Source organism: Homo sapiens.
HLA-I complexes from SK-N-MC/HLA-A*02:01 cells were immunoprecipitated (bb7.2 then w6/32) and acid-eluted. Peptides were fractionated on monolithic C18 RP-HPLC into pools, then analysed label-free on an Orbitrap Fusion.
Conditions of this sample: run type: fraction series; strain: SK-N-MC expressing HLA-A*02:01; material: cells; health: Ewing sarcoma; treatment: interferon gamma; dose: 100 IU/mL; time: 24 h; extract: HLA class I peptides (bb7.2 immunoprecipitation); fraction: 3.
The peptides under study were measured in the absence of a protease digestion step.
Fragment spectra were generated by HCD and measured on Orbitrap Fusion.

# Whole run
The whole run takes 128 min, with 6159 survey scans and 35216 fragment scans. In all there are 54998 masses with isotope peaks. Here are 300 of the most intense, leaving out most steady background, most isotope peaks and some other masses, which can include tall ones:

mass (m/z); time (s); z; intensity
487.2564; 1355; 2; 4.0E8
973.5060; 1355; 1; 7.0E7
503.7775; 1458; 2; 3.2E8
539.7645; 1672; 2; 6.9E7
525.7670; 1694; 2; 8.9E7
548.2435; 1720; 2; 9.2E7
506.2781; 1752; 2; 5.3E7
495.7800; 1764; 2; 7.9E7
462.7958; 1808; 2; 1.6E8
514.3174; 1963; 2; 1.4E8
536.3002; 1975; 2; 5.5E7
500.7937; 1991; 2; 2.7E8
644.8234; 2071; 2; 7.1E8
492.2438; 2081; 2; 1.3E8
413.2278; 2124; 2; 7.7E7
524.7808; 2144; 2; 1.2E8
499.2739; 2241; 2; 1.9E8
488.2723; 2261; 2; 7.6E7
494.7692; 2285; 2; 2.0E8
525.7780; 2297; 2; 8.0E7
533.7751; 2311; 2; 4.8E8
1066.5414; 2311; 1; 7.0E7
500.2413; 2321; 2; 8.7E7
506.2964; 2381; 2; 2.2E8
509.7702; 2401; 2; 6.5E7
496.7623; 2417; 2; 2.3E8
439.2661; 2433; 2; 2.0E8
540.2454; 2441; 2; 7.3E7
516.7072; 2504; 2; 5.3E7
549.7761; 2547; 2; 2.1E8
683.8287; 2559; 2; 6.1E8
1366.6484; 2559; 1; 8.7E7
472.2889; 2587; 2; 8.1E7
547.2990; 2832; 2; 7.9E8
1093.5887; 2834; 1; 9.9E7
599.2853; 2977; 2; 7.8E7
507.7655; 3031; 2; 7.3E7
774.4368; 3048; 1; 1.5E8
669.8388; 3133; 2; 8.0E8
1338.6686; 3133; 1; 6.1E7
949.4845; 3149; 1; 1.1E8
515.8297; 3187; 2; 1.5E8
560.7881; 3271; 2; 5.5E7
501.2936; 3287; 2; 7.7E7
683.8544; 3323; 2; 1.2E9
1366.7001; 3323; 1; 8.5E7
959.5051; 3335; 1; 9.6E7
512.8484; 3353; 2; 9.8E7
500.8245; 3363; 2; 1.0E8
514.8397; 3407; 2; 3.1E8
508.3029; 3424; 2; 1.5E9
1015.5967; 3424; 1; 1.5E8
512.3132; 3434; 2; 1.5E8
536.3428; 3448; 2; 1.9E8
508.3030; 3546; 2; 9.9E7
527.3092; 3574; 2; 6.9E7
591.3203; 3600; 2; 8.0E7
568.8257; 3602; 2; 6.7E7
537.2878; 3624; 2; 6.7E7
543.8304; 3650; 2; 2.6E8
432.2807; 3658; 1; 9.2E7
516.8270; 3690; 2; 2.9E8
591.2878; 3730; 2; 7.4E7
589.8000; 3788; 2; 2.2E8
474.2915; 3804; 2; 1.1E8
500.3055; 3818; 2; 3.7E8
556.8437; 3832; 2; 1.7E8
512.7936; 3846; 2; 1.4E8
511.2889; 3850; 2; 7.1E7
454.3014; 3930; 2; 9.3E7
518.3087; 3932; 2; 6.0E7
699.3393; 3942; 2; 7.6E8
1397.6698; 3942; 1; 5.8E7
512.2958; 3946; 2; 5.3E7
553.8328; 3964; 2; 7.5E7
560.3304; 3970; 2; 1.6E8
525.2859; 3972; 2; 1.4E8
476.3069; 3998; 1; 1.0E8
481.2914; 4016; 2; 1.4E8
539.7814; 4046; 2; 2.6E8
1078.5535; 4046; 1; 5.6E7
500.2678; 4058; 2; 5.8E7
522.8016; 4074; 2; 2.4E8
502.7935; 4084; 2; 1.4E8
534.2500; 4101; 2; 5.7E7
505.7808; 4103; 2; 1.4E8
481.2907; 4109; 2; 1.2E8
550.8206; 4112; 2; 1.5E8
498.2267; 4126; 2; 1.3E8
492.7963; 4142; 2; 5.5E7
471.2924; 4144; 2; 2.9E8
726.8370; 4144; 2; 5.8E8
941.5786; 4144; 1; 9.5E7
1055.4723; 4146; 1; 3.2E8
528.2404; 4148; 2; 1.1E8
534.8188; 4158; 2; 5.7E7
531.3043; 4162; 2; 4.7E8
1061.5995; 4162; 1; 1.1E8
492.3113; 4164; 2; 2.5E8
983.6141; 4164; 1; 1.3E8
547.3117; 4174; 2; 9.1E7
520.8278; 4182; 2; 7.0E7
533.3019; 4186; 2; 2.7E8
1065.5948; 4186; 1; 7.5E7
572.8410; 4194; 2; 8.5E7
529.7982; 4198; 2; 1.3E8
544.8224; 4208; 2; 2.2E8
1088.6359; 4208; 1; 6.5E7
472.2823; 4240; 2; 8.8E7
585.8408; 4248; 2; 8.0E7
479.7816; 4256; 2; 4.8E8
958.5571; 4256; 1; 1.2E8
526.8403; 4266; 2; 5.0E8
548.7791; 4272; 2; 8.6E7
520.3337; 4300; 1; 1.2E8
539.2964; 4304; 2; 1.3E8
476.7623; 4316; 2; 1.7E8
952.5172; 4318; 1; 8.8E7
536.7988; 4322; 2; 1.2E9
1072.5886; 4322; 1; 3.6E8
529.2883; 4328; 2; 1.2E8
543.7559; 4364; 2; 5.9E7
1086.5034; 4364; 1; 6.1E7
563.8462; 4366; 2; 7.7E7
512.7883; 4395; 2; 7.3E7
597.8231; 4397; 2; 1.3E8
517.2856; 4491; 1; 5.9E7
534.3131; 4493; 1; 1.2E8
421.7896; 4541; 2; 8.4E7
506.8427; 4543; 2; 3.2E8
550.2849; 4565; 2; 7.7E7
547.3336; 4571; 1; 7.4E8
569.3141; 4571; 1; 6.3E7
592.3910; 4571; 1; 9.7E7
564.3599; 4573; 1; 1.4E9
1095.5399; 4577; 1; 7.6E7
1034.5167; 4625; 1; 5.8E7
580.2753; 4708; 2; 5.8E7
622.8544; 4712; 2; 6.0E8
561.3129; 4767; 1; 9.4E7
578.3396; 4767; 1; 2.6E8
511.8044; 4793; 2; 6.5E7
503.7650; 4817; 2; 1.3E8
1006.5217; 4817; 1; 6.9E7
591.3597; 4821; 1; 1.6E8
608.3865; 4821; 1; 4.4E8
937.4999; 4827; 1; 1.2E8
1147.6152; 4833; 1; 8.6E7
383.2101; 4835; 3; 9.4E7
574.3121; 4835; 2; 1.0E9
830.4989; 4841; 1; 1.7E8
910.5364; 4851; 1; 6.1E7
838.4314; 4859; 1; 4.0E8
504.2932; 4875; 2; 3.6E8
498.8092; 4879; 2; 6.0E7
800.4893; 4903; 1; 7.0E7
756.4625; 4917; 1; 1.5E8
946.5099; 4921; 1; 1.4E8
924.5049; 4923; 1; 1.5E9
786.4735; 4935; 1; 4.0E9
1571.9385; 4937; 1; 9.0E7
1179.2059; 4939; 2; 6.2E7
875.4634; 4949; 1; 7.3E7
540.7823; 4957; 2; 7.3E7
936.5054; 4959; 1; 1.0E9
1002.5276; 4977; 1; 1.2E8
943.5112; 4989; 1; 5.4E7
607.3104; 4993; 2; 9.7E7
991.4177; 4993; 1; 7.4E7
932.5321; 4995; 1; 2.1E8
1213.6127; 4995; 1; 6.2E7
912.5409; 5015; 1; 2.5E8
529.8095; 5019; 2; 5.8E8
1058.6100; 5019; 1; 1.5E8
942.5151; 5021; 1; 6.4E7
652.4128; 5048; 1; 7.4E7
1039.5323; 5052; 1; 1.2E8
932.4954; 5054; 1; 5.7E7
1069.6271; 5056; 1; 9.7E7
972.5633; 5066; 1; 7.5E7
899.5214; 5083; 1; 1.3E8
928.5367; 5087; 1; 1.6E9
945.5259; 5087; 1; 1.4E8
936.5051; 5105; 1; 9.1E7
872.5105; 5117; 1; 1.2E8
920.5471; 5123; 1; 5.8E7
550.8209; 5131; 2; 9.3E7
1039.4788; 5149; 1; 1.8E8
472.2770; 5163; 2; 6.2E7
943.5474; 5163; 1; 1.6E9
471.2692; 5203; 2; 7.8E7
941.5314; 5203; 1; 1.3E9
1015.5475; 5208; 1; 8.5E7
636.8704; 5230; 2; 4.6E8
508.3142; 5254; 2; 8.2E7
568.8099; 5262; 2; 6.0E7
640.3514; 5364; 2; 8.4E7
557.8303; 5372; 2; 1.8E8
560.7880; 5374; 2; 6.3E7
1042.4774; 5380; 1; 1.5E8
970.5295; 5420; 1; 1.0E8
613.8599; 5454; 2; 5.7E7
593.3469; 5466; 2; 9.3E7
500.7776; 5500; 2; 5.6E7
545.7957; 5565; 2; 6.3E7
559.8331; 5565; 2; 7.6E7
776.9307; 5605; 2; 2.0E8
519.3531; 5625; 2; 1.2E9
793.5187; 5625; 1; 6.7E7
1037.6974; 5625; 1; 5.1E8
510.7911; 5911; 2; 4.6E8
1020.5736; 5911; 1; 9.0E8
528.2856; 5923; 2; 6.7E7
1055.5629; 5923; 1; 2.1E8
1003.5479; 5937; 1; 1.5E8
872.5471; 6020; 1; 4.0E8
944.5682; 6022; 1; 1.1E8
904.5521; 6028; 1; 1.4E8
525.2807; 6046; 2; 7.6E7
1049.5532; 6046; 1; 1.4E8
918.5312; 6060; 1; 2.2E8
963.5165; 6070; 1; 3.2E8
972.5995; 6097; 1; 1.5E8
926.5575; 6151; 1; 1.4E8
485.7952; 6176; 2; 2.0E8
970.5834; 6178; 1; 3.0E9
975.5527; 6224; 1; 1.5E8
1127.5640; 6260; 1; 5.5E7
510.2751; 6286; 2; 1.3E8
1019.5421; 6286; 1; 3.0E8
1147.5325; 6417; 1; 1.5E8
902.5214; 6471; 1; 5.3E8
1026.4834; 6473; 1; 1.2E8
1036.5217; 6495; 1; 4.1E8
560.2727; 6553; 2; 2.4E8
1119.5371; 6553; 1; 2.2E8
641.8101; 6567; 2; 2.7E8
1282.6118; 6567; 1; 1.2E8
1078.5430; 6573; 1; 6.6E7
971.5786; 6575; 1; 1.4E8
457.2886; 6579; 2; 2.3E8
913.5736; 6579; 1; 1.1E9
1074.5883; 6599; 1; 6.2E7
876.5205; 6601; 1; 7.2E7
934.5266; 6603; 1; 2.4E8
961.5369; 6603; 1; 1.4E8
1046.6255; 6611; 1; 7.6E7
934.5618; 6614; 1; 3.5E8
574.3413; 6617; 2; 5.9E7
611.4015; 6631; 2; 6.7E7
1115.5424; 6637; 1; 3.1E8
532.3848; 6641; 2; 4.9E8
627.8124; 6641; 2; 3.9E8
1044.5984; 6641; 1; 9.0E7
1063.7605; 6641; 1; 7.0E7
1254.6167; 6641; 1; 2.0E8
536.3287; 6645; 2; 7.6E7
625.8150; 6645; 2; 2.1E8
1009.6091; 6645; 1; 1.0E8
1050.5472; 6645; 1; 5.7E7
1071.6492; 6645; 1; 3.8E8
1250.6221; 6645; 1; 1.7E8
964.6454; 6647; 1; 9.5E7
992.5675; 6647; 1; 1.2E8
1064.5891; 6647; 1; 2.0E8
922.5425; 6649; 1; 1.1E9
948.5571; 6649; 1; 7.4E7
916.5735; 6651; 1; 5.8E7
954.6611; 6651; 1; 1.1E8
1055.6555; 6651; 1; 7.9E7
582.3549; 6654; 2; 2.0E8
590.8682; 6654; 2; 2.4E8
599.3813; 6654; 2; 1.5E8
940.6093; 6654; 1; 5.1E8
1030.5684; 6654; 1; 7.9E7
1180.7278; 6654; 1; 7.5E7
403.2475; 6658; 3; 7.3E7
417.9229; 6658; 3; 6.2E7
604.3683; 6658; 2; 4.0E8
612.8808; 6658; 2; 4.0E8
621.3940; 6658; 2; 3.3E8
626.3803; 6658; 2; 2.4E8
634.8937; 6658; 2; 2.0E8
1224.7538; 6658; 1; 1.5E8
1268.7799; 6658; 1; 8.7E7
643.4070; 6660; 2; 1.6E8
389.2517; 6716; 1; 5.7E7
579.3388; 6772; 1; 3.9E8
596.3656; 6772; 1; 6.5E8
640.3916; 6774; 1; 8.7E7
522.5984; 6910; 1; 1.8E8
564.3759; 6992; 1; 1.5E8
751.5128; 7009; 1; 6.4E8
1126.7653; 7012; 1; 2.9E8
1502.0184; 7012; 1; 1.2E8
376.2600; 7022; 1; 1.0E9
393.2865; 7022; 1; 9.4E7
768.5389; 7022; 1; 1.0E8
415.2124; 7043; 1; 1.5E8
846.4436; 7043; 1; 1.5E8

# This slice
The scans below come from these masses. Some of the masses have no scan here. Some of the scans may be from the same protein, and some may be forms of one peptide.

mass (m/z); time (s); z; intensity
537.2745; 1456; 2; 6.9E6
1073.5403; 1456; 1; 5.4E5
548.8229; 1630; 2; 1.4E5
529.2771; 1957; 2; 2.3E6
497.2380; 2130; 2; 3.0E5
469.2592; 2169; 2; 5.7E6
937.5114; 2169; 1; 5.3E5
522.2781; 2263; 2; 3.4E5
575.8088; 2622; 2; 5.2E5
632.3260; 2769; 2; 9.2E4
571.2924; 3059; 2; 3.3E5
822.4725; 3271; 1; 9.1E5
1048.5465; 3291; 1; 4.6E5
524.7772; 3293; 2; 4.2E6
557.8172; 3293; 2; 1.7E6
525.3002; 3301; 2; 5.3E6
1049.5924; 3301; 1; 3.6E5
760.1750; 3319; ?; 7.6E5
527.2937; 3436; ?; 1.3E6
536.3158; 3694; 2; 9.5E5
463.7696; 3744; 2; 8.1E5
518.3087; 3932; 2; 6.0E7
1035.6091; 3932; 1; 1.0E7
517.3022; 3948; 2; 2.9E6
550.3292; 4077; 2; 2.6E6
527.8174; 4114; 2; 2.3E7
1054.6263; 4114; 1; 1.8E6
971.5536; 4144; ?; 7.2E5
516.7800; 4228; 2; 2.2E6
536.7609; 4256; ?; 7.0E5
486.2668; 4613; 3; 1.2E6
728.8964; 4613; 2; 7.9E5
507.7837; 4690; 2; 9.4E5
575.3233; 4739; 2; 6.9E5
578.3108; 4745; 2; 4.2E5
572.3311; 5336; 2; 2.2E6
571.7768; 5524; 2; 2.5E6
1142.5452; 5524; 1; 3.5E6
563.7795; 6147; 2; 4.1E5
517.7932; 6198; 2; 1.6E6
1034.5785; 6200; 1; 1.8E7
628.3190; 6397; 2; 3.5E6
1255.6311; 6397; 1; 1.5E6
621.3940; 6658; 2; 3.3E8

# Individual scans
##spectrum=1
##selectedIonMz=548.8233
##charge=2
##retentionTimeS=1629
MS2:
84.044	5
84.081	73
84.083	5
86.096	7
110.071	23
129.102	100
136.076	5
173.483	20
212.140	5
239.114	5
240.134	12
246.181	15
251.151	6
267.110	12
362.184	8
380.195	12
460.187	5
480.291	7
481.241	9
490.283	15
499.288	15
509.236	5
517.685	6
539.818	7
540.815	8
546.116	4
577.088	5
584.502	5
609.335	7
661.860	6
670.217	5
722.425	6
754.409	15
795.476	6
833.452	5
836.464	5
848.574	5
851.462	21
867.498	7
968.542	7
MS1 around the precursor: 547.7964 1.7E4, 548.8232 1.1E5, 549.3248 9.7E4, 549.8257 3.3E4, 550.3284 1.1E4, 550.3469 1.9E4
Call: KTIHELEKV - 0.99
From: Myosin-7 (MYH7, P12883)
Matched peaks: imm E-H2O 84.044 | imm K-NH3 84.081 | imm L/I 86.096 | imm H 110.071 | b2-H2O+ 212.140 | y2+ 246.181 | IHE-H2O internal 362.184 | IHE internal 380.195 | b4+ 480.291 | TIHE internal 481.241 | b8++ 490.283 | HELE internal 509.236 | precursor-H2O++ 539.818 | b5+ 609.335 | b6+ 722.425 | y6+ 754.409 | b7-H2O+ 833.452 | b7+ 851.462 | y7+ 867.498 | y8+ 968.542

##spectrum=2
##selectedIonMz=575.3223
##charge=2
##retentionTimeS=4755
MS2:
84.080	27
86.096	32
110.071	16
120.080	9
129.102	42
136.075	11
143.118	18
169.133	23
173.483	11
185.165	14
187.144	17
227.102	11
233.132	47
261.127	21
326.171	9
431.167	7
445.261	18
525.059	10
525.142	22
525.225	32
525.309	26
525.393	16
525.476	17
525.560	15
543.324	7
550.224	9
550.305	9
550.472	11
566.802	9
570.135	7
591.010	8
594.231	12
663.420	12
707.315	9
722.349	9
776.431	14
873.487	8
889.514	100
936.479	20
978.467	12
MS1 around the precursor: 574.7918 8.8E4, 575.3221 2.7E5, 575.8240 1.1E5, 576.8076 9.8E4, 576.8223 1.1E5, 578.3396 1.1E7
Call: M(+15.99)LPEVLYRI - 0.90
From: Leucine-rich repeat-containing protein 40 (LRRC40, Q9H9A6)
Matched peaks: imm L/I 86.096 | imm Y 136.075 | a2+ 233.132 | b2+ 261.127 | PEV internal 326.171 | y7++ 445.261 | precursor-CH4SO++ 543.324 | precursor-NH3++ 566.802 | y5+ 663.420 | y7+ 889.514

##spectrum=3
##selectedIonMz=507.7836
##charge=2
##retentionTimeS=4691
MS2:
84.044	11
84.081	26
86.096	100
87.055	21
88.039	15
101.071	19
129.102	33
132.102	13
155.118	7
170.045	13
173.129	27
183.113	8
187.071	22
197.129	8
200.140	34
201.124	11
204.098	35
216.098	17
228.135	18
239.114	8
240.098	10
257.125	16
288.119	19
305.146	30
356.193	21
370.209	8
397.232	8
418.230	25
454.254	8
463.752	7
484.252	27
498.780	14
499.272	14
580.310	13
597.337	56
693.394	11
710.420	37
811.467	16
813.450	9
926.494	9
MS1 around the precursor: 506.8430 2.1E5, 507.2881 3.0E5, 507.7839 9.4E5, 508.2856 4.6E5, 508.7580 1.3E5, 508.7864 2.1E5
Call: NLQQILTNA - 0.99
From: U4/U6 small nuclear ribonucleoprotein Prp31 (PRPF31, Q8WWY3)
Matched peaks: imm Q-NH3 84.044 | imm L/I 86.096 | a1+ 87.055 | imm Q 101.071 | y2-NH3+ 187.071 | a2+ 200.140 | y2+ 204.098 | TN internal 216.098 | b2+ 228.135 | QQ internal 257.125 | y3-NH3+ 288.119 | y3+ 305.146 | b3+ 356.193 | LQQ internal 370.209 | y4+ 418.230 | b4+ 484.252 | precursor-H2O++ 498.780 | precursor-NH3++ 499.272 | b5-NH3+ 580.310 | b5+ 597.337 | b6-NH3+ 693.394 | b6+ 710.420 | b7+ 811.467

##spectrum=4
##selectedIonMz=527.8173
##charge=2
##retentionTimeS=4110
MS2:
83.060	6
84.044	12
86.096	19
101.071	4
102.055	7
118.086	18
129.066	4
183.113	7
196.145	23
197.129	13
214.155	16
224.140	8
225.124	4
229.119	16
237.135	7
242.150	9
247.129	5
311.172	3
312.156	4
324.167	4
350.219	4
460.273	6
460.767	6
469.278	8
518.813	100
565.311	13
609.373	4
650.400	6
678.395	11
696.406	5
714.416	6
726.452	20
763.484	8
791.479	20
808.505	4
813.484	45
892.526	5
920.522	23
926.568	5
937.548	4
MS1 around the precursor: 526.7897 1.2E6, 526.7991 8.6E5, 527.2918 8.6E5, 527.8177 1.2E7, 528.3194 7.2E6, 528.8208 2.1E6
Call: QLSPRLLEV - 0.99
From: Protein mono-ADP-ribosyltransferase PARP14 (PARP14, Q460N5)
Matched peaks: imm E-H2O 84.044 | imm L/I 86.096 | a1+ 101.071 | imm E 102.055 | y1+ 118.086 | a2+ 214.155 | b2-H2O+ 224.140 | b2-NH3+ 225.124 | y2-H2O+ 229.119 | b2+ 242.150 | y2+ 247.129 | b3-H2O+ 311.172 | b3-NH3+ 312.156 | b8-H2O++ 460.273 | b8-NH3++ 460.767 | b8++ 469.278 | precursor-H2O++ 518.813 | b5-NH3+ 565.311 | PRLLE internal 609.373 | b6-NH3+ 678.395 | y6+ 726.452 | b7-NH3+ 791.479 | b7+ 808.505 | y7+ 813.484 | b8-NH3+ 920.522 | y8+ 926.568 | b8+ 937.548

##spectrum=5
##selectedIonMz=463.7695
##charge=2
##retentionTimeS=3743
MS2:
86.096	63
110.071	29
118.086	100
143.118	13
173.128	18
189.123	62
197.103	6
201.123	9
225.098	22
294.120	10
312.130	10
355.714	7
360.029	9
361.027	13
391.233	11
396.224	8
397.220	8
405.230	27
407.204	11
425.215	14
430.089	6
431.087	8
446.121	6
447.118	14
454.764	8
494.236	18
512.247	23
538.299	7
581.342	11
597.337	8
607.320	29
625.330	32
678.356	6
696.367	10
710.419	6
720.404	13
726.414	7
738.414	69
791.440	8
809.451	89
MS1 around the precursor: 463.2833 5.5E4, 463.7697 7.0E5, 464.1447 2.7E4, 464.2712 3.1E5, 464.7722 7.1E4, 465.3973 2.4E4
Call: SLSHSLLAV - 0.99
From: Centrosome-associated protein CEP250 (CEP250, Q9BV73)
Matched peaks: imm L/I 86.096 | imm H 110.071 | y1+ 118.086 | a2+ 173.128 | y2+ 189.123 | SH-CO internal 197.103 | b2+ 201.123 | SH internal 225.098 | SHS-H2O internal 294.120 | SHS internal 312.130 | b8-H2O++ 396.224 | a4+ 397.220 | b8++ 405.230 | b4-H2O+ 407.204 | b4+ 425.215 | precursor-H2O++ 454.764 | b5-H2O+ 494.236 | b5+ 512.247 | a6+ 597.337 | b6-H2O+ 607.320 | b6+ 625.330 | a7+ 710.419 | b7-H2O+ 720.404 | y7+ 726.414 | b7+ 738.414 | b8-H2O+ 791.440 | b8+ 809.451

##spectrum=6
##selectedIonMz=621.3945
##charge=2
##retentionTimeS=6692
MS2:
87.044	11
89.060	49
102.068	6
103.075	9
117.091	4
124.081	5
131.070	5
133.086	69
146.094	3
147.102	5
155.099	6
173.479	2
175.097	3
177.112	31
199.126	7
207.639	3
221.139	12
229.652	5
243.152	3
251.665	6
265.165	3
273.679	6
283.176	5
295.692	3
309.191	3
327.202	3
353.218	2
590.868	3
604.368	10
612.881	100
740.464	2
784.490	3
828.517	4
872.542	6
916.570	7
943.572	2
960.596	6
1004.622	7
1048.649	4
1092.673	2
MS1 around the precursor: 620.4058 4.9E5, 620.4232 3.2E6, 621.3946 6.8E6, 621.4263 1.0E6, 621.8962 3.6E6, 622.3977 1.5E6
Call: no confident match

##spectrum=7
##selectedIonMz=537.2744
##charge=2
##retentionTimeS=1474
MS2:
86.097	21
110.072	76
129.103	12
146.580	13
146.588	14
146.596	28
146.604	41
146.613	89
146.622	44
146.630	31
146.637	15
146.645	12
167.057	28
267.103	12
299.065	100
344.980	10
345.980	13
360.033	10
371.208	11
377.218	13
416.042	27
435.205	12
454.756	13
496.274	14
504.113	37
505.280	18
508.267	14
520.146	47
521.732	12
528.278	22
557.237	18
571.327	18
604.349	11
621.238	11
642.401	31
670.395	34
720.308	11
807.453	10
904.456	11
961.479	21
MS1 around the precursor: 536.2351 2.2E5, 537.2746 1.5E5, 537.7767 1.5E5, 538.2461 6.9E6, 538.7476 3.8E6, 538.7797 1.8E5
Call: RLTEAVHTM(+15.99) - 0.99
From: Dermatan-sulfate epimerase (DSE, Q9UL01)
Matched peaks: imm L/I 86.097 | imm H 110.072 | y2+ 267.103 | b8++ 454.756 | precursor-CH4SO++ 505.280 | precursor-H2O++ 528.278 | b5+ 571.327 | a6+ 642.401 | b6+ 670.395 | b7+ 807.453

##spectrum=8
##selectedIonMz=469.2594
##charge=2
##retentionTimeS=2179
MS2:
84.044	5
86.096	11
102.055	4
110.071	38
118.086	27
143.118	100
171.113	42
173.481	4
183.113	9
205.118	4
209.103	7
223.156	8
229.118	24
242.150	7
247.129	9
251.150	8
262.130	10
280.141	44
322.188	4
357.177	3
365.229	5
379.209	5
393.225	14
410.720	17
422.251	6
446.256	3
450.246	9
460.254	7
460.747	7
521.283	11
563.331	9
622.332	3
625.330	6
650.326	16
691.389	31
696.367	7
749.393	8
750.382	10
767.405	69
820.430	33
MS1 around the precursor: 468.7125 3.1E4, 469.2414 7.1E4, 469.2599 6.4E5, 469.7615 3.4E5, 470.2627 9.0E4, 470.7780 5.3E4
Call: AVAAHIQEV - 0.99
From: Girdin (CCDC88A, Q3V6T2)
Matched peaks: imm E-H2O 84.044 | imm L/I 86.096 | imm E 102.055 | imm H 110.071 | y1+ 118.086 | a2+ 143.118 | b2+ 171.113 | AH internal 209.103 | HI-CO internal 223.156 | y2-H2O+ 229.118 | b3+ 242.150 | y2+ 247.129 | HI internal 251.150 | AAH internal 280.141 | AHI internal 322.188 | y3-H2O+ 357.177 | HIQ internal 379.209 | AAHI internal 393.225 | b8++ 410.720 | a5+ 422.251 | b5+ 450.246 | precursor-H2O++ 460.254 | precursor-NH3++ 460.747 | b6+ 563.331 | y5+ 625.330 | b7+ 691.389 | y6+ 696.367 | y7-H2O+ 749.393 | y7-NH3+ 750.382 | y7+ 767.405 | b8+ 820.430

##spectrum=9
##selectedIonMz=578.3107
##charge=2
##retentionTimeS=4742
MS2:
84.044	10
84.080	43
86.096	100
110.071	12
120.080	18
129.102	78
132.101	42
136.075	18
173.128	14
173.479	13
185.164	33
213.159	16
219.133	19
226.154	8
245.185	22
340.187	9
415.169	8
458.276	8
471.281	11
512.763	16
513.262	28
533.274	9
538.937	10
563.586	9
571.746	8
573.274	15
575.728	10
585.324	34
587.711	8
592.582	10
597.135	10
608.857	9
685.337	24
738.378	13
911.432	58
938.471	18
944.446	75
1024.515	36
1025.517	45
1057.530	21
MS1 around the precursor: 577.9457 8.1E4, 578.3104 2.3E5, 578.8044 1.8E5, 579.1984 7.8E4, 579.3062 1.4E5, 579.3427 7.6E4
Call: KVFM(+15.99)YPELL - 0.90
From: GON-4-like protein (GON4L, Q3T8J9) (or a close relative)
Matched peaks: imm E-H2O 84.044 | imm K-NH3 84.080 | imm L/I 86.096 | imm F 120.080 | y1+ 132.101 | imm Y 136.075 | y2+ 245.185 | PEL internal 340.187 | b4-CH4SO+ 458.276 | y4+ 471.281 | b8++ 512.763 | b5+ 685.337 | b7+ 911.432 | b8+ 1024.515 | b8+ isotope 1025.517

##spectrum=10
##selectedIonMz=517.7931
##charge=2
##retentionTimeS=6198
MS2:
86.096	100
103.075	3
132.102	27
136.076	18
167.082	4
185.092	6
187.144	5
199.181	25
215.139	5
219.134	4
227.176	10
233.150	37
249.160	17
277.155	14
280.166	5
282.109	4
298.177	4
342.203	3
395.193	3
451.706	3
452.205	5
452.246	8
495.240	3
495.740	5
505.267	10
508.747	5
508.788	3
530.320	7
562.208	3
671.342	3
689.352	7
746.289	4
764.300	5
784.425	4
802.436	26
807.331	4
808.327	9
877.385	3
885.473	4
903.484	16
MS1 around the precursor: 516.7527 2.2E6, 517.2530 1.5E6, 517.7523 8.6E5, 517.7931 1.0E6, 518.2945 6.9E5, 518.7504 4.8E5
Call: YLLDPSITL - 0.99
From: Elongation factor Ts, mitochondrial (TSFM, P43897)
Matched peaks: imm L/I 86.096 | y1+ 132.102 | imm Y 136.076 | PS-H2O internal 167.082 | PS internal 185.092 | LL-CO internal 199.181 | y2-H2O+ 215.139 | LL internal 227.176 | y2+ 233.150 | a2+ 249.160 | b2+ 277.155 | PSI-H2O internal 280.166 | PSI internal 298.177 | LLD internal 342.203 | b4+ 505.267 | precursor-H2O++ 508.788 | y5+ 530.320 | b6-H2O+ 671.342 | b6+ 689.352 | b7-H2O+ 784.425 | b7+ 802.436 | b8-H2O+ 885.473 | b8+ 903.484

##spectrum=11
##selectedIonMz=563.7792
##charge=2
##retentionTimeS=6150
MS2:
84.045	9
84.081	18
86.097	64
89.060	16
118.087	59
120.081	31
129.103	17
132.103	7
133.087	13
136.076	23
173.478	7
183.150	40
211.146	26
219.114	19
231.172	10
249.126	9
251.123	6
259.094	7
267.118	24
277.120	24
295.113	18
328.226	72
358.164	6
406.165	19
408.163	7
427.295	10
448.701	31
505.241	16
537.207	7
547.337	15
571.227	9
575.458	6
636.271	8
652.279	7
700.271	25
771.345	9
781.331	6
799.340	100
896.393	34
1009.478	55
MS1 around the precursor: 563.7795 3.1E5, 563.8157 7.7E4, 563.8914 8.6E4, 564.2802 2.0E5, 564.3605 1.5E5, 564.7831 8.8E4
Call: YMFEEVPIV - 0.99
From: Eukaryotic translation initiation factor 3 subunit H (EIF3H, O15372)
Matched peaks: imm E-H2O 84.045 | imm L/I 86.097 | y1+ 118.087 | imm F 120.081 | imm Y 136.076 | PI-CO internal 183.150 | PI internal 211.146 | y2+ 231.172 | FE-CO internal 249.126 | EE internal 259.094 | a2+ 267.118 | FE internal 277.120 | b2+ 295.113 | y3+ 328.226 | EEV internal 358.164 | FEE internal 406.165 | MFE internal 408.163 | y4+ 427.295 | MFEE internal 537.207 | b4+ 571.227 | b5+ 700.271 | a6+ 771.345 | b6-H2O+ 781.331 | b6+ 799.340 | b7+ 896.393 | b8+ 1009.478

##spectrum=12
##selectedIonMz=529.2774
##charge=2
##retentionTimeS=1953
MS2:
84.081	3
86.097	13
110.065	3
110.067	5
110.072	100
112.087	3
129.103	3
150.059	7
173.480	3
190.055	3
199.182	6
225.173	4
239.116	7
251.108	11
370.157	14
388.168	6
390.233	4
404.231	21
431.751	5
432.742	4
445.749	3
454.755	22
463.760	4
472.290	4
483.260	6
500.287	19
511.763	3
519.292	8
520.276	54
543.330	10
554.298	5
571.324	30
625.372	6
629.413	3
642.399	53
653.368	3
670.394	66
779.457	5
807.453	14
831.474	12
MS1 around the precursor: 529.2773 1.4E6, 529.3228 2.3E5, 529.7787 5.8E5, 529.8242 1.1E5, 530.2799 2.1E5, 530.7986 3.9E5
Against scan 7, this peptide measures about 15.99 Da lighter. Recurring here: scan 7's b5+, b6+, b7+ and b8++. Moved by the same mass: that scan's y2+ to 251.108.
Call: RLTEAVHTM - 0.99
From: Dermatan-sulfate epimerase (DSE, Q9UL01)
Matched peaks: imm L/I 86.097 | imm H 110.072 | imm R-NH3 112.087 | y1+ 150.059 | HT internal 239.116 | y2+ 251.108 | y3-H2O+ 370.157 | y3+ 388.168 | b7++ 404.231 | b8-H2O++ 445.749 | b8++ 454.755 | a4+ 472.290 | b4-NH3+ 483.260 | b4+ 500.287 | precursor-H2O++ 520.276 | a5+ 543.330 | b5-NH3+ 554.298 | b5+ 571.324 | a6+ 642.399 | b6-NH3+ 653.368 | b6+ 670.394 | a7+ 779.457 | b7+ 807.453

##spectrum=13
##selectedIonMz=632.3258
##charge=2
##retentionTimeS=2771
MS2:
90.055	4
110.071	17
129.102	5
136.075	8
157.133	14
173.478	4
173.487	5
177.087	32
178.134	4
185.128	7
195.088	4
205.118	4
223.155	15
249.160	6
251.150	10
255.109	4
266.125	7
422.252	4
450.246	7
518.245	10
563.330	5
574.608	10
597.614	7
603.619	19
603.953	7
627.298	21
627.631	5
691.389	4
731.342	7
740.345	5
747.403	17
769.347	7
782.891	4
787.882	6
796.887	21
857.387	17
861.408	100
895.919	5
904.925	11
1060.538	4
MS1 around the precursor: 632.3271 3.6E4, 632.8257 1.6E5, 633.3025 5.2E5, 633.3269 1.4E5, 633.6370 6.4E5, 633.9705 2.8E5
Call: no confident match

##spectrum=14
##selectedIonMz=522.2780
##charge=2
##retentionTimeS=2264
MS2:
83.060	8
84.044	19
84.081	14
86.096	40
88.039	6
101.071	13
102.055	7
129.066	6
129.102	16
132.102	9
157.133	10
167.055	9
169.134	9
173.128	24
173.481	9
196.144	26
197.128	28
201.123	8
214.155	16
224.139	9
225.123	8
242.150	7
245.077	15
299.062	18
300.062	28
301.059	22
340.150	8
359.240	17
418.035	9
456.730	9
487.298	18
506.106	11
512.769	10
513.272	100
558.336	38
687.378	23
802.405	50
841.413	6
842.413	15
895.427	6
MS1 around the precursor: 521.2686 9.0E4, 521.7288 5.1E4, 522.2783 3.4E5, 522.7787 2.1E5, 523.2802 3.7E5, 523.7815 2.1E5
Call: QLDEAQRAL - 0.99
From: Centrosome-associated protein CEP250 (CEP250, Q9BV73)
Matched peaks: imm E-H2O 84.044 | imm L/I 86.096 | imm D 88.039 | a1+ 101.071 | imm E 102.055 | y1+ 132.102 | a2+ 214.155 | b2-H2O+ 224.139 | b2-NH3+ 225.123 | b2+ 242.150 | DE internal 245.077 | b3-NH3+ 340.150 | y3+ 359.240 | b8++ 456.730 | y4+ 487.298 | precursor-H2O++ 513.272 | y5+ 558.336 | y6+ 687.378 | y7+ 802.405 | b7+ 841.413 | b8-NH3+ 895.427

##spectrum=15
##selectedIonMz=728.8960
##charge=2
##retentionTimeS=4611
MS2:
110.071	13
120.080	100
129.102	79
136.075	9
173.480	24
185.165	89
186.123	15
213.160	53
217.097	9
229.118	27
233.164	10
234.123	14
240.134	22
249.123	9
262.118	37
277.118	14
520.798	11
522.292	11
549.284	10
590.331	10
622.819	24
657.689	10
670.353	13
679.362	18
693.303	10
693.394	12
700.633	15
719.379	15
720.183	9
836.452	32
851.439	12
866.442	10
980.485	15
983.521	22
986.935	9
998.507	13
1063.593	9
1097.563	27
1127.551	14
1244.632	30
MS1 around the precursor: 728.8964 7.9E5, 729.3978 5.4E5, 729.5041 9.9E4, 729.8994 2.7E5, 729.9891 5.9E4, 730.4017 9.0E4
Call: VLFNFGKEKFEV - 0.99
From: Deoxyuridine 5'-triphosphate nucleotidohydrolase, mitochondrial (DUT, P33316)
Matched peaks: imm F 120.080 | a2+ 185.165 | GK internal 186.123 | b2+ 213.160 | y2-H2O+ 229.118 | FN-CO internal 234.123 | FE-CO internal 249.123 | FN internal 262.118 | FE internal 277.118 | y4+ 522.292 | y9++ 549.284 | y10++ 622.819 | b11++ 670.353 | y11++ 679.362 | y7+ 836.452 | y8+ 983.521 | b9+ 1063.593 | y9+ 1097.563 | y10+ 1244.632

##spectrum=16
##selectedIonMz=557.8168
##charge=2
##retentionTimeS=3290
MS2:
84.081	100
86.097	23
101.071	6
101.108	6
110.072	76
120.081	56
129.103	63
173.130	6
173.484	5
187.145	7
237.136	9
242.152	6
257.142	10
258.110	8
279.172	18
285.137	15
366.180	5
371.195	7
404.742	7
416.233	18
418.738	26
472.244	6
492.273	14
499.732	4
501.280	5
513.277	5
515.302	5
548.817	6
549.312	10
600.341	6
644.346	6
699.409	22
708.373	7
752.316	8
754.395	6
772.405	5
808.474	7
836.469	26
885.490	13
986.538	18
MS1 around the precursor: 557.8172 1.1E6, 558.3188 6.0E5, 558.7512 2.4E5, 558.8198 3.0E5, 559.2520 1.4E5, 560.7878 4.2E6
Call: KTLQEVHFL - 0.99
From: Protein mono-ADP-ribosyltransferase PARP14 (PARP14, Q460N5)
Matched peaks: imm K-NH3 84.081 | imm L/I 86.097 | imm Q 101.071 | a1+ 101.108 | imm H 110.072 | imm F 120.081 | VH internal 237.136 | LQ internal 242.152 | HF-CO internal 257.142 | QE internal 258.110 | y2+ 279.172 | HF internal 285.137 | EVH internal 366.180 | LQE internal 371.195 | y3+ 416.233 | b7++ 418.738 | TLQE internal 472.244 | b8++ 492.273 | y4+ 515.302 | precursor-H2O++ 548.817 | precursor-NH3++ 549.312 | b5+ 600.341 | y5+ 644.346 | b6+ 699.409 | y6-H2O+ 754.395 | y6+ 772.405 | a7+ 808.474 | b7+ 836.469 | y7+ 885.490 | y8+ 986.538

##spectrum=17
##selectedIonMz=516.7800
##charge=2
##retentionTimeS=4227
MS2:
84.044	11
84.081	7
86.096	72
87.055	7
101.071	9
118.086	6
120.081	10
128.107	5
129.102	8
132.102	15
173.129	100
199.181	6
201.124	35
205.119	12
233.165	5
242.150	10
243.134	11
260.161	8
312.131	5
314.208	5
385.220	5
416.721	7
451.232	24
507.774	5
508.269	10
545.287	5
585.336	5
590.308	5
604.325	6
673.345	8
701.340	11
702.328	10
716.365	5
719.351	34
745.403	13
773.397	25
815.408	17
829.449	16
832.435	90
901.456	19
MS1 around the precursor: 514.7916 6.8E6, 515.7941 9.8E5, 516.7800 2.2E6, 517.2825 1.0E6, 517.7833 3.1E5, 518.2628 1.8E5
Call: SLLDRGMQL - 0.99
From: Bridge-like lipid transfer protein family member 1 (BLTP1, Q2LD37)
Matched peaks: imm Q-NH3 84.044 | imm L/I 86.096 | imm Q 101.071 | y1+ 132.102 | a2+ 173.129 | b2+ 201.124 | y2-H2O+ 242.150 | y2-NH3+ 243.134 | y2+ 260.161 | b3+ 314.208 | LDR internal 385.220 | y7++ 416.721 | b8++ 451.232 | precursor-H2O++ 507.774 | precursor-NH3++ 508.269 | b5+ 585.336 | y5+ 604.325 | y6-H2O+ 701.340 | y6-NH3+ 702.328 | y6+ 719.351 | a7+ 745.403 | b7+ 773.397 | y7-NH3+ 815.408 | y7+ 832.435 | b8+ 901.456

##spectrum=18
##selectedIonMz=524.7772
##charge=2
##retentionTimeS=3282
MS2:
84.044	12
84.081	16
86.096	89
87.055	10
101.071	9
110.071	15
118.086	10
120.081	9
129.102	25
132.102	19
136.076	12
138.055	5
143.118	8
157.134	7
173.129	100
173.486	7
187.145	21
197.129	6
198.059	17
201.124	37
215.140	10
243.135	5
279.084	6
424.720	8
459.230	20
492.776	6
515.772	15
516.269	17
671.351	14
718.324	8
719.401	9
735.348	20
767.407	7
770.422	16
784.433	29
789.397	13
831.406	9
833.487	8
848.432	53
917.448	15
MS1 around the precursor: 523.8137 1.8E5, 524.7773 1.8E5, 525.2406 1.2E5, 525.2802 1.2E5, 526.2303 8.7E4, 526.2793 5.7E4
Compared with scan 17, this peptide measures about 15.99 Da heavier. Shared peaks include scan 17's b2+ and y1+. Moved by the same mass, divided by the ion's charge: that scan's b7+ to 789.397, b8+ to 917.448, b8++ to 459.230, y6+ to 735.348, y7+ to 848.432.
Call: SLLDRGM(+15.99)QL - 0.99
From: Bridge-like lipid transfer protein family member 1 (BLTP1, Q2LD37)
Matched peaks: imm Q-NH3 84.044 | imm L/I 86.096 | imm Q 101.071 | y1+ 132.102 | a2+ 173.129 | b2+ 201.124 | y2-NH3+ 243.135 | y7++ 424.720 | b8++ 459.230 | precursor-CH4SO++ 492.776 | precursor-H2O++ 515.772 | precursor-NH3++ 516.269 | y6-CH4SO+ 671.351 | y6-NH3+ 718.324 | y6+ 735.348 | y7-CH4SO+ 784.433 | b7+ 789.397 | y7-NH3+ 831.406 | y7+ 848.432 | b8+ 917.448

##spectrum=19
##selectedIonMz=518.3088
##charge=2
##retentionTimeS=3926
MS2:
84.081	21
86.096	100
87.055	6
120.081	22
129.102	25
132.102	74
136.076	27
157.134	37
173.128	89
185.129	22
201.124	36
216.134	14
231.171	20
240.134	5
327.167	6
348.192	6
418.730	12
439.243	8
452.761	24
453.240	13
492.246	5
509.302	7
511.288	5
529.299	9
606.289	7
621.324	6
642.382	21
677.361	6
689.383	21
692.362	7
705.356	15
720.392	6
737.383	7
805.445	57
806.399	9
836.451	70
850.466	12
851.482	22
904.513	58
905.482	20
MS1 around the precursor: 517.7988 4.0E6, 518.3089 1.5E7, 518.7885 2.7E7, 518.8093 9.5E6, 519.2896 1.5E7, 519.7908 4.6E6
Call: ALSKEIYVI - 0.99
From: ATP synthase peripheral stalk subunit b, mitochondrial (ATP5PB, P24539)
Matched peaks: imm K-NH3 84.081 | imm L/I 86.096 | y1+ 132.102 | imm Y 136.076 | a2+ 157.134 | b2+ 185.129 | SK internal 216.134 | y2+ 231.171 | b8++ 452.761 | precursor-H2O++ 509.302 | b5-H2O+ 511.288 | b5+ 529.299 | b6+ 642.382 | b7+ 805.445 | y7+ 851.482 | b8+ 904.513
Likely also present: SLFSKENVL (2+, m/z 518.79): b2+ 201.124 | b3+ 348.192 | y6+ 689.383 | b6+ 692.362 | b7+ 806.399 | y7+ 836.451

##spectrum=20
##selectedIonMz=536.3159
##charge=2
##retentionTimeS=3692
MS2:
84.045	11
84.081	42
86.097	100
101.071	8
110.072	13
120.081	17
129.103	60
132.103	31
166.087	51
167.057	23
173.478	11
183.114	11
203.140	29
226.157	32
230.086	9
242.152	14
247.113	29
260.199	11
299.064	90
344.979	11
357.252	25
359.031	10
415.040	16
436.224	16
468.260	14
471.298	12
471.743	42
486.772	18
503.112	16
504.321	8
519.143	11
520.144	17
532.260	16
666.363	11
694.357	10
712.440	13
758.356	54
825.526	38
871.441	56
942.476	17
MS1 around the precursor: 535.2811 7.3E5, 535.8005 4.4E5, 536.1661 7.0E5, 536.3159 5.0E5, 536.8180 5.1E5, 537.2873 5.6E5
Call: VM(+15.99)LQINPKL - 0.99
From: Girdin (CCDC88A, Q3V6T2)
Matched peaks: imm Q-NH3 84.045 | imm K-NH3 84.081 | imm L/I 86.097 | imm Q 101.071 | y1+ 132.103 | b2-CH4SO+ 183.114 | b2+ 247.113 | y2+ 260.199 | y3+ 357.252 | y4+ 471.298 | precursor-CH4SO++ 504.321 | y6+ 712.440 | y7+ 825.526
Likely also present: RIM(+15.99)DPEIAL (2+, m/z 537.29): y2+ 203.140 | b4+ 532.260 | b6+ 758.356 | b7+ 871.441 | b8+ 942.476

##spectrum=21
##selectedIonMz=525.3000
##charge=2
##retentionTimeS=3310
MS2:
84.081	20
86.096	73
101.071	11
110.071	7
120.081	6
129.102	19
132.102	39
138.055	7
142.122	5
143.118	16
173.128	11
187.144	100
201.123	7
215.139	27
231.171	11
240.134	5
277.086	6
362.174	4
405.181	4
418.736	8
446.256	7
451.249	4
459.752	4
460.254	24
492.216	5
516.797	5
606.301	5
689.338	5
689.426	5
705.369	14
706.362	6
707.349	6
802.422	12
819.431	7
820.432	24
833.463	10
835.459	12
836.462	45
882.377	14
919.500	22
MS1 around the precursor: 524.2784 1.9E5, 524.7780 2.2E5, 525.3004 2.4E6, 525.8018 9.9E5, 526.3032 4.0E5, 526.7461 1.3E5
Call: TIM(+15.99)EKSLVL - 0.99
From: Dermatan-sulfate epimerase (DSE, Q9UL01)
Matched peaks: imm K-NH3 84.081 | imm L/I 86.096 | y1+ 132.102 | SL-CO internal 173.128 | a2+ 187.144 | SL internal 201.123 | b2+ 215.139 | y2+ 231.171 | M(+15.99)E internal 277.086 | b3+ 362.174 | M(+15.99)EK internal 405.181 | b8++ 459.752 | M(+15.99)EKS internal 492.216 | b7+ 819.431 | y7+ 835.459

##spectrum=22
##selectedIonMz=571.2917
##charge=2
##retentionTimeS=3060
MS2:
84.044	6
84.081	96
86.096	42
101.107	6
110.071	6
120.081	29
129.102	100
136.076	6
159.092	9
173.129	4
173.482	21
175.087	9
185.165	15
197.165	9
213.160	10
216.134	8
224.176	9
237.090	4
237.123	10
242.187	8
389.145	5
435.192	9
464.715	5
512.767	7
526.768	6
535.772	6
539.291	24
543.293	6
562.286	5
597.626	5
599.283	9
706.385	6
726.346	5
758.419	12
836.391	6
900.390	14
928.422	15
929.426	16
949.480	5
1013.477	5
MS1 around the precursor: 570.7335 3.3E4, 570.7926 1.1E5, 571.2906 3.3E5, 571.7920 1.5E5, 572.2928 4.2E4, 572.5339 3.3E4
Call: KLWDSKM(+15.99)FA - 0.95
From: U4/U6 small nuclear ribonucleoprotein Prp31 (PRPF31, Q8WWY3)
Matched peaks: imm K-NH3 84.081 | imm L/I 86.096 | a1+ 101.107 | imm F 120.081 | imm W 159.092 | b2-H2O+ 224.176 | y2+ 237.123 | b2+ 242.187 | WDS internal 389.145 | b8++ 526.768 | precursor-CH4SO++ 539.291 | b4+ 543.293 | precursor-H2O++ 562.286 | y5+ 599.283 | b6+ 758.419 | y7-CH4SO+ 836.391 | y7+ 900.390 | y8-CH4SO+ 949.480 | y8+ 1013.477

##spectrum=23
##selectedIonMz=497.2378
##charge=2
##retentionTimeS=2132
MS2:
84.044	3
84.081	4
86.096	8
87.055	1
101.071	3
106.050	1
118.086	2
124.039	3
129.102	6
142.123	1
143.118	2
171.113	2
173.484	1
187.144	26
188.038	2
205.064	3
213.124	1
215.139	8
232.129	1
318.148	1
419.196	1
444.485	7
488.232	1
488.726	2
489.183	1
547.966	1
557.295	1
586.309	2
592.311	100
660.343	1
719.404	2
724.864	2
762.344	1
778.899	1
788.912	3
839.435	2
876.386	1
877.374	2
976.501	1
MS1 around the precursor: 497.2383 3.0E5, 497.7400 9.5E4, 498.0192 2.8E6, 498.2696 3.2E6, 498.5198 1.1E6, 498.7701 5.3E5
Call: GM(+15.99)LTQNTNV - 0.90
From: GON-4-like protein (GON4L, Q3T8J9)
Matched peaks: imm Q-NH3 84.044 | imm L/I 86.096 | imm N 87.055 | imm Q 101.071 | y1+ 118.086 | b2+ 205.064 | y2+ 232.129 | b3+ 318.148 | b4+ 419.196 | precursor-H2O++ 488.232 | precursor-NH3++ 488.726 | b7+ 762.344 | b8+ 876.386

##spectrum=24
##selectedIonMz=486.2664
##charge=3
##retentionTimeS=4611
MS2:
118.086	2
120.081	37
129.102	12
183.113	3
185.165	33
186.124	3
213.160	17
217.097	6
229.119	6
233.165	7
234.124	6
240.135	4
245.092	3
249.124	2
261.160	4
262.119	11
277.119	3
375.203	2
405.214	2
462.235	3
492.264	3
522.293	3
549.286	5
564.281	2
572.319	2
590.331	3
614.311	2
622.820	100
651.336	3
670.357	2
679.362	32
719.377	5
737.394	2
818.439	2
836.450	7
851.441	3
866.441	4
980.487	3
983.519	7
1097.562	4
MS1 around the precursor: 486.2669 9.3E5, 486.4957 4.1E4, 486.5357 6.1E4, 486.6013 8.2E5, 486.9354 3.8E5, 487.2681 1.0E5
The same neutral mass as scan 15, at another charge and at about the same time. Shared peaks include that scan's b11++, y4+, y7+, y8+, y9+, y9++, y10++ and y11++.
Call: VLFNFGKEKFEV - 0.99
From: Deoxyuridine 5'-triphosphate nucleotidohydrolase, mitochondrial (DUT, P33316)
Matched peaks: y1+ 118.086 | imm F 120.081 | a2+ 185.165 | GK internal 186.124 | b2+ 213.160 | y2-H2O+ 229.119 | LF-CO internal 233.165 | FN-CO internal 234.124 | FE-CO internal 249.124 | LF internal 261.160 | FN internal 262.119 | FE internal 277.119 | LFN internal 375.203 | EKF internal 405.214 | FGKE internal 462.235 | y8++ 492.264 | y4+ 522.293 | y9++ 549.286 | y10-NH3++ 614.311 | y10++ 622.820 | y5+ 651.336 | b11++ 670.357 | y11++ 679.362 | y7-H2O+ 818.439 | y7+ 836.450 | y8+ 983.519 | y9+ 1097.562

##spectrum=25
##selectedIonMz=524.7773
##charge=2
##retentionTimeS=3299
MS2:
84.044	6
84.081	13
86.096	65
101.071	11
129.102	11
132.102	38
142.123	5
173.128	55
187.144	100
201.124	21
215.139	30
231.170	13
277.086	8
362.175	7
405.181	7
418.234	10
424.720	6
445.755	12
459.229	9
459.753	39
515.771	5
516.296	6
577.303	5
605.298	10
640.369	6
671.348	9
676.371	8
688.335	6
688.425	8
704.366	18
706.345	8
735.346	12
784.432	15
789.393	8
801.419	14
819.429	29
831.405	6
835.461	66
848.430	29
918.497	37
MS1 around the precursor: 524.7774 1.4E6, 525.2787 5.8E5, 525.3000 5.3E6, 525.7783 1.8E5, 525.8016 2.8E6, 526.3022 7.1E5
The same precursor as scan 18 and at about the same time. Recurring here: scan 18's b2+, b7+, b8++, y1+, y6+, y7+ and y7++.
Call: SLLDRGM(+15.99)QL - 0.99
From: Bridge-like lipid transfer protein family member 1 (BLTP1, Q2LD37)
Matched peaks: imm Q-NH3 84.044 | imm L/I 86.096 | imm Q 101.071 | y1+ 132.102 | a2+ 173.128 | b2+ 201.124 | y7++ 424.720 | b8++ 459.229 | precursor-H2O++ 515.771 | y6-CH4SO+ 671.348 | y6+ 735.346 | y7-CH4SO+ 784.432 | b7+ 789.393 | y7-NH3+ 831.405 | y7+ 848.430
Likely also present: TIM(+15.99)EKSLVL (2+, m/z 525.30): b2+ 215.139 | y2+ 231.170 | b3+ 362.175 | y6+ 688.425 | b6+ 706.345 | b7+ 819.429 | y7+ 835.461 | b8+ 918.497

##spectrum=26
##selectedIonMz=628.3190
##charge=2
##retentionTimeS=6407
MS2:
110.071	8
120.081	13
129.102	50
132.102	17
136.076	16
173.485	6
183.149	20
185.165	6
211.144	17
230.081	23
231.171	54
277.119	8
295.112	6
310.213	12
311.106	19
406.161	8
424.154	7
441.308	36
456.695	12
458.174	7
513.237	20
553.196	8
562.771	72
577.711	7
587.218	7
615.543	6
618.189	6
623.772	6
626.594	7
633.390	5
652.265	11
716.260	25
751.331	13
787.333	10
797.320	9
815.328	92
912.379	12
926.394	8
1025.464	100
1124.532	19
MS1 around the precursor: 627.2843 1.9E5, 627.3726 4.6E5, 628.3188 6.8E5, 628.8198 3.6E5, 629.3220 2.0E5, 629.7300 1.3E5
Call: YM(+15.99)FEEVPIVI - 0.99
From: Eukaryotic translation initiation factor 3 subunit H (EIF3H, O15372)
Matched peaks: imm F 120.081 | y1+ 132.102 | imm Y 136.076 | PI-CO internal 183.149 | PI internal 211.144 | y2+ 231.171 | FE internal 277.119 | M(+15.99)F internal 295.112 | VPI internal 310.213 | b2+ 311.106 | FEE internal 406.161 | M(+15.99)FE internal 424.154 | y4+ 441.308 | b3+ 458.174 | M(+15.99)FEE internal 553.196 | b4+ 587.218 | b5-CH4SO+ 652.265 | b5+ 716.260 | b6-CH4SO+ 751.331 | a6+ 787.333 | b6-H2O+ 797.320 | b6+ 815.328 | b7+ 912.379 | b8+ 1025.464 | b9+ 1124.532

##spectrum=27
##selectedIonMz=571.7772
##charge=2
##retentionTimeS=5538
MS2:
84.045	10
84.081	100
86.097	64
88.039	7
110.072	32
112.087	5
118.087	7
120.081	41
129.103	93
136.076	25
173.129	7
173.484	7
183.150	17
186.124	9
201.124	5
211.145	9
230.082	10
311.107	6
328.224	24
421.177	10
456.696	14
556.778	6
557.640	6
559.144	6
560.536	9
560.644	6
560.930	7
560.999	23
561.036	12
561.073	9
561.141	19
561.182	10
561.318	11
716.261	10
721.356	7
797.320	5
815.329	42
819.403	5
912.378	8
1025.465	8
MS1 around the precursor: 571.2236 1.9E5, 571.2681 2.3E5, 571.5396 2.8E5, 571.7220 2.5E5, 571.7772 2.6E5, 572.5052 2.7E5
Compared with scan 11, the neutral mass is about 16.00 Da heavier. The peaks in common include that scan's y1+ and y3+. Shifted by that mass: that scan's b2+ to 311.107, b5+ to 716.261, b6+ to 815.329, b7+ to 912.378, b8+ to 1025.465.
Call: YM(+15.99)FEEVPIV - 0.99
From: Eukaryotic translation initiation factor 3 subunit H (EIF3H, O15372)
Matched peaks: imm E-H2O 84.045 | imm L/I 86.097 | y1+ 118.087 | imm F 120.081 | imm Y 136.076 | b2+ 311.107 | y3+ 328.224 | b5+ 716.261 | b6-H2O+ 797.320 | b6+ 815.329 | b7+ 912.378 | b8+ 1025.465

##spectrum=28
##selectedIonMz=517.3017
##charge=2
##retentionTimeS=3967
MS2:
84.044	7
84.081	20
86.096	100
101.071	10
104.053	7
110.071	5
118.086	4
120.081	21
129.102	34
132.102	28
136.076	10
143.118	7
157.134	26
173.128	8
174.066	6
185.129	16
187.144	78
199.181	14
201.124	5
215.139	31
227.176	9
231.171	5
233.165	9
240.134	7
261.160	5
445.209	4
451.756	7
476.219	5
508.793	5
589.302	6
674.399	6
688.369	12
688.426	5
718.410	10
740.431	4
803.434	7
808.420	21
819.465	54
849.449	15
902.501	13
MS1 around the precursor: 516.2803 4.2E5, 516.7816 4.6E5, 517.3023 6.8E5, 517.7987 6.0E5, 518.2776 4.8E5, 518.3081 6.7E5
Compared with scan 21, this peptide measures about 16.00 Da lighter. The peaks in common include scan 21's b2+, y1+ and y2+. Shifted by that mass, divided by the ion's charge: scan 21's b7+ to 803.434, b8++ to 451.756, y7+ to 819.465.
Call: TIMEKSLVL - 0.99
From: Dermatan-sulfate epimerase (DSE, Q9UL01)
Matched peaks: imm E-H2O 84.044 | imm K-NH3 84.081 | imm L/I 86.096 | imm M 104.053 | y1+ 132.102 | SL-CO internal 173.128 | a2+ 187.144 | SL internal 201.124 | b2+ 215.139 | y2+ 231.171 | b8++ 451.756 | MEKS internal 476.219 | precursor-NH3++ 508.793 | y6+ 688.426 | b7+ 803.434 | y7+ 819.465 | b8+ 902.501

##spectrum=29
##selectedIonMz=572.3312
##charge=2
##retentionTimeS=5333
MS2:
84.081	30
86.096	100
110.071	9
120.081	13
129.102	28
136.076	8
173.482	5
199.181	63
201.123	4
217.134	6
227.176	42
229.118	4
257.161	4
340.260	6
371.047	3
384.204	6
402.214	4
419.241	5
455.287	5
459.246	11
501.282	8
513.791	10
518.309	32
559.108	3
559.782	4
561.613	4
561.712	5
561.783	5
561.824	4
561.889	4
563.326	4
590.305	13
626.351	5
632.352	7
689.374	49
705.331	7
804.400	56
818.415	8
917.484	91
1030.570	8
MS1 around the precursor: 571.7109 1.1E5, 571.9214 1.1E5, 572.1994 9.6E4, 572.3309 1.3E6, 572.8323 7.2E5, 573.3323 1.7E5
Call: LLLDGNPFRV - 0.99
From: Leucine-rich repeat-containing protein 40 (LRRC40, Q9H9A6)
Matched peaks: imm L/I 86.096 | imm F 120.081 | a2+ 199.181 | LD-CO internal 201.123 | b2+ 227.176 | LD internal 229.118 | y2-NH3+ 257.161 | b3+ 340.260 | b4+ 455.287 | y8++ 459.246 | y4-NH3+ 501.282 | b9++ 513.791 | y4+ 518.309 | precursor-H2O++ 563.326 | b6+ 626.351 | y5+ 632.352 | y6+ 689.374 | y7+ 804.400 | y8+ 917.484 | y9+ 1030.570

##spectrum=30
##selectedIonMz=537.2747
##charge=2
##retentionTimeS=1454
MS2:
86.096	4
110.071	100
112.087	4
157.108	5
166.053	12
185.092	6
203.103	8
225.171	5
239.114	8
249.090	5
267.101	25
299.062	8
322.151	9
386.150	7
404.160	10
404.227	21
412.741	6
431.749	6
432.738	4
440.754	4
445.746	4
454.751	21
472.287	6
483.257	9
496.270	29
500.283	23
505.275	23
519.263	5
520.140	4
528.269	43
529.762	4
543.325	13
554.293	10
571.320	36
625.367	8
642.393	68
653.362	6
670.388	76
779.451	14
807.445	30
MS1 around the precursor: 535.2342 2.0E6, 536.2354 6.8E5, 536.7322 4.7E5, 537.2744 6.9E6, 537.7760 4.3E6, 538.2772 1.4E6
Same precursor as scan 7 and at about the same time. The peaks in common include that scan's b5+, b6+, b7+, b8++ and y2+.
Call: RLTEAVHTM(+15.99) - 0.99
From: Dermatan-sulfate epimerase (DSE, Q9UL01)
Matched peaks: imm L/I 86.096 | imm H 110.071 | imm R-NH3 112.087 | y1+ 166.053 | y2-CH4SO+ 203.103 | HT internal 239.114 | y2-H2O+ 249.090 | y2+ 267.101 | y3-H2O+ 386.150 | y3+ 404.160 | b7++ 404.227 | b8-H2O++ 445.746 | b8++ 454.751 | a4+ 472.287 | b4-NH3+ 483.257 | b4+ 500.283 | precursor-CH4SO++ 505.275 | precursor-H2O++ 528.269 | a5+ 543.325 | b5-NH3+ 554.293 | b5+ 571.320 | a6+ 642.393 | b6-NH3+ 653.362 | b6+ 670.388 | a7+ 779.451 | b7+ 807.445

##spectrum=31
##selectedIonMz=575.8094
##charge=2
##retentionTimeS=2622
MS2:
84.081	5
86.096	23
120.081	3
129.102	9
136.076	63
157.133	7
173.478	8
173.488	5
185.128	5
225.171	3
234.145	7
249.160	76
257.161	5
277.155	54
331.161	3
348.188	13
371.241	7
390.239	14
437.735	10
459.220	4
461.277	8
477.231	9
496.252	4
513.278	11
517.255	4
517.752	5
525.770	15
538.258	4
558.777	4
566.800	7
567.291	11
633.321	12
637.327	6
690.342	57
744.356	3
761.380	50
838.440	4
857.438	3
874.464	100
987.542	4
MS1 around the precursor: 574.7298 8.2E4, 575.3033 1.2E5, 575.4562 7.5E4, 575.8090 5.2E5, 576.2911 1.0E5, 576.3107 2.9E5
Call: unidentified

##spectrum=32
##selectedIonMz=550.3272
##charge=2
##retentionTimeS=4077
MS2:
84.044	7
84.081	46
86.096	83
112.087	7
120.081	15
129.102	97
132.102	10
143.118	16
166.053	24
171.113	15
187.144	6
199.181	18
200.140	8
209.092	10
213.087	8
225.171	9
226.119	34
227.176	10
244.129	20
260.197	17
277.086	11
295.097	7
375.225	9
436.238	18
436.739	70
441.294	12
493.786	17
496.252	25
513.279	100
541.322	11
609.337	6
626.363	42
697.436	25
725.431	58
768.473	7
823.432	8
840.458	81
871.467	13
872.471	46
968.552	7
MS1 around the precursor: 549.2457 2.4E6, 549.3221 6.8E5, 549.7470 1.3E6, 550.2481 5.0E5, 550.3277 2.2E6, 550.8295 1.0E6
Call: RLQDLVDKL - 0.90; or LIGRADVDKI - 0.05
From: Myosin-7 (MYH7, P12883) (or a close relative)
Matched peaks, assuming the first: imm Q-NH3 84.044 | imm K-NH3 84.081 | imm L/I 86.096 | imm R-NH3 112.087 | y1+ 132.102 | DK internal 244.129 | y2+ 260.197 | y3+ 375.225 | b4-NH3+ 496.252 | b4+ 513.279 | precursor-H2O++ 541.322 | b5-NH3+ 609.337 | b5+ 626.363 | a6+ 697.436 | b6+ 725.431 | b7-NH3+ 823.432 | b7+ 840.458 | b8+ 968.552

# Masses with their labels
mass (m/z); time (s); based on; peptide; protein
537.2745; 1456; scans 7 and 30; RLTEAVHTM(+15.99); DSE
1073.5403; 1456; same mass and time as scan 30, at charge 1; RLTEAVHTM(+15.99); DSE
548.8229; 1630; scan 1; KTIHELEKV; MYH7
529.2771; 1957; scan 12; RLTEAVHTM; DSE
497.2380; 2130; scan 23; GM(+15.99)LTQNTNV; GON4L
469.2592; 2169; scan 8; AVAAHIQEV; CCDC88A
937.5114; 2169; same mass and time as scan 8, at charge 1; AVAAHIQEV; CCDC88A
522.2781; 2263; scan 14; QLDEAQRAL; CEP250
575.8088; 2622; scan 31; unlabelled; -
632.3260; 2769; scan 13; unlabelled; -
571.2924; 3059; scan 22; KLWDSKM(+15.99)FA; PRPF31
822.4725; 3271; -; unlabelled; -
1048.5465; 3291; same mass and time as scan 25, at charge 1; SLLDRGM(+15.99)QL; BLTP1
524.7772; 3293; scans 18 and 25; SLLDRGM(+15.99)QL; BLTP1
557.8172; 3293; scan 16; KTLQEVHFL; PARP14
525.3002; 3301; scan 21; TIM(+15.99)EKSLVL; DSE
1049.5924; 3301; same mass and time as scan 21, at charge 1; TIM(+15.99)EKSLVL; DSE
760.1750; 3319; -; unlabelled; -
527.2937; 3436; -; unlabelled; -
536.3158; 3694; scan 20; VM(+15.99)LQINPKL; CCDC88A
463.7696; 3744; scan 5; SLSHSLLAV; CEP250
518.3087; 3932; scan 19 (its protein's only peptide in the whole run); ALSKEIYVI; ATP5PB (rests on one peptide)
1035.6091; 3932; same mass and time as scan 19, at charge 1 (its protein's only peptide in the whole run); ALSKEIYVI; ATP5PB (rests on one peptide)
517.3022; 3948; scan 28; TIMEKSLVL; DSE
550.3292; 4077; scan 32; RLQDLVDKL; MYH7 (or a close relative)
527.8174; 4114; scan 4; QLSPRLLEV; PARP14
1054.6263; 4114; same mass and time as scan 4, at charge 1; QLSPRLLEV; PARP14
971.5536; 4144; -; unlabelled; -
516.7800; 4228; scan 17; SLLDRGMQL; BLTP1
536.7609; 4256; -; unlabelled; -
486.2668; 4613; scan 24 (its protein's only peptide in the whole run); VLFNFGKEKFEV; DUT (rests on one peptide)
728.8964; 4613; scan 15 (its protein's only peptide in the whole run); VLFNFGKEKFEV; DUT (rests on one peptide)
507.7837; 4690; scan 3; NLQQILTNA; PRPF31
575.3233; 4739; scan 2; M(+15.99)LPEVLYRI; LRRC40
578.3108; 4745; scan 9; KVFM(+15.99)YPELL; GON4L (or a close relative)
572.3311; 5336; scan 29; LLLDGNPFRV; LRRC40
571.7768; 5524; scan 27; YM(+15.99)FEEVPIV; EIF3H
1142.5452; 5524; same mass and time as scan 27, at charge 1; YM(+15.99)FEEVPIV; EIF3H
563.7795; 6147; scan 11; YMFEEVPIV; EIF3H
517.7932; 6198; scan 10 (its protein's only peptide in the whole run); YLLDPSITL; TSFM (rests on one peptide)
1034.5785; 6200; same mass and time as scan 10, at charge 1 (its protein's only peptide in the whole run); YLLDPSITL; TSFM (rests on one peptide)
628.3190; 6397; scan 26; YM(+15.99)FEEVPIVI; EIF3H
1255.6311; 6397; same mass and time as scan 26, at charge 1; YM(+15.99)FEEVPIVI; EIF3H
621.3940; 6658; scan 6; likely an ethoxylated polymer, in a series 44.026 Da apart in neutral mass; -

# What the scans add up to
- Scans 1 and 32: 2 peptides of Myosin-7 (MYH7, P12883). These scans cover residues 1521-1529 and 1863-1871 of its 1935 residues. 1 of the peptides could also come from a close relative.
- Scans 2 and 29: 2 peptides of Leucine-rich repeat-containing protein 40 (LRRC40, Q9H9A6). These scans cover residues 509-517 and 570-579 of its 602 residues.
- Scans 3 and 22: 2 peptides of U4/U6 small nuclear ribonucleoprotein Prp31 (PRPF31, Q8WWY3). These scans cover residues 53-61 and 154-162 of its 499 residues.
- Scans 4 and 16: 2 peptides of Protein mono-ADP-ribosyltransferase PARP14 (PARP14, Q460N5). These scans cover residues 218-226 and 1162-1170 of its 1801 residues.
- Scans 5 and 14: 2 peptides of Centrosome-associated protein CEP250 (CEP250, Q9BV73). These scans cover residues 1804-1812 and 2390-2398 of its 2442 residues.
- Scans 7, 12, 21, 28 and 30: 2 peptides of Dermatan-sulfate epimerase (DSE, Q9UL01). These scans cover residues 70-78 and 238-246 of its 958 residues.
- Scans 8 and 20: 2 peptides of Girdin (CCDC88A, Q3V6T2). These scans cover residues 51-59 and 155-163 of its 1871 residues.
- Scans 9 and 23: 2 peptides of GON-4-like protein (GON4L, Q3T8J9). These scans cover residues 81-89 and 802-810 of its 2241 residues. 1 of the peptides could also come from a close relative.
- Scans 11, 26 and 27: 2 peptides of Eukaryotic translation initiation factor 3 subunit H (EIF3H, O15372). These scans cover residues 196-205 of its 352 residues.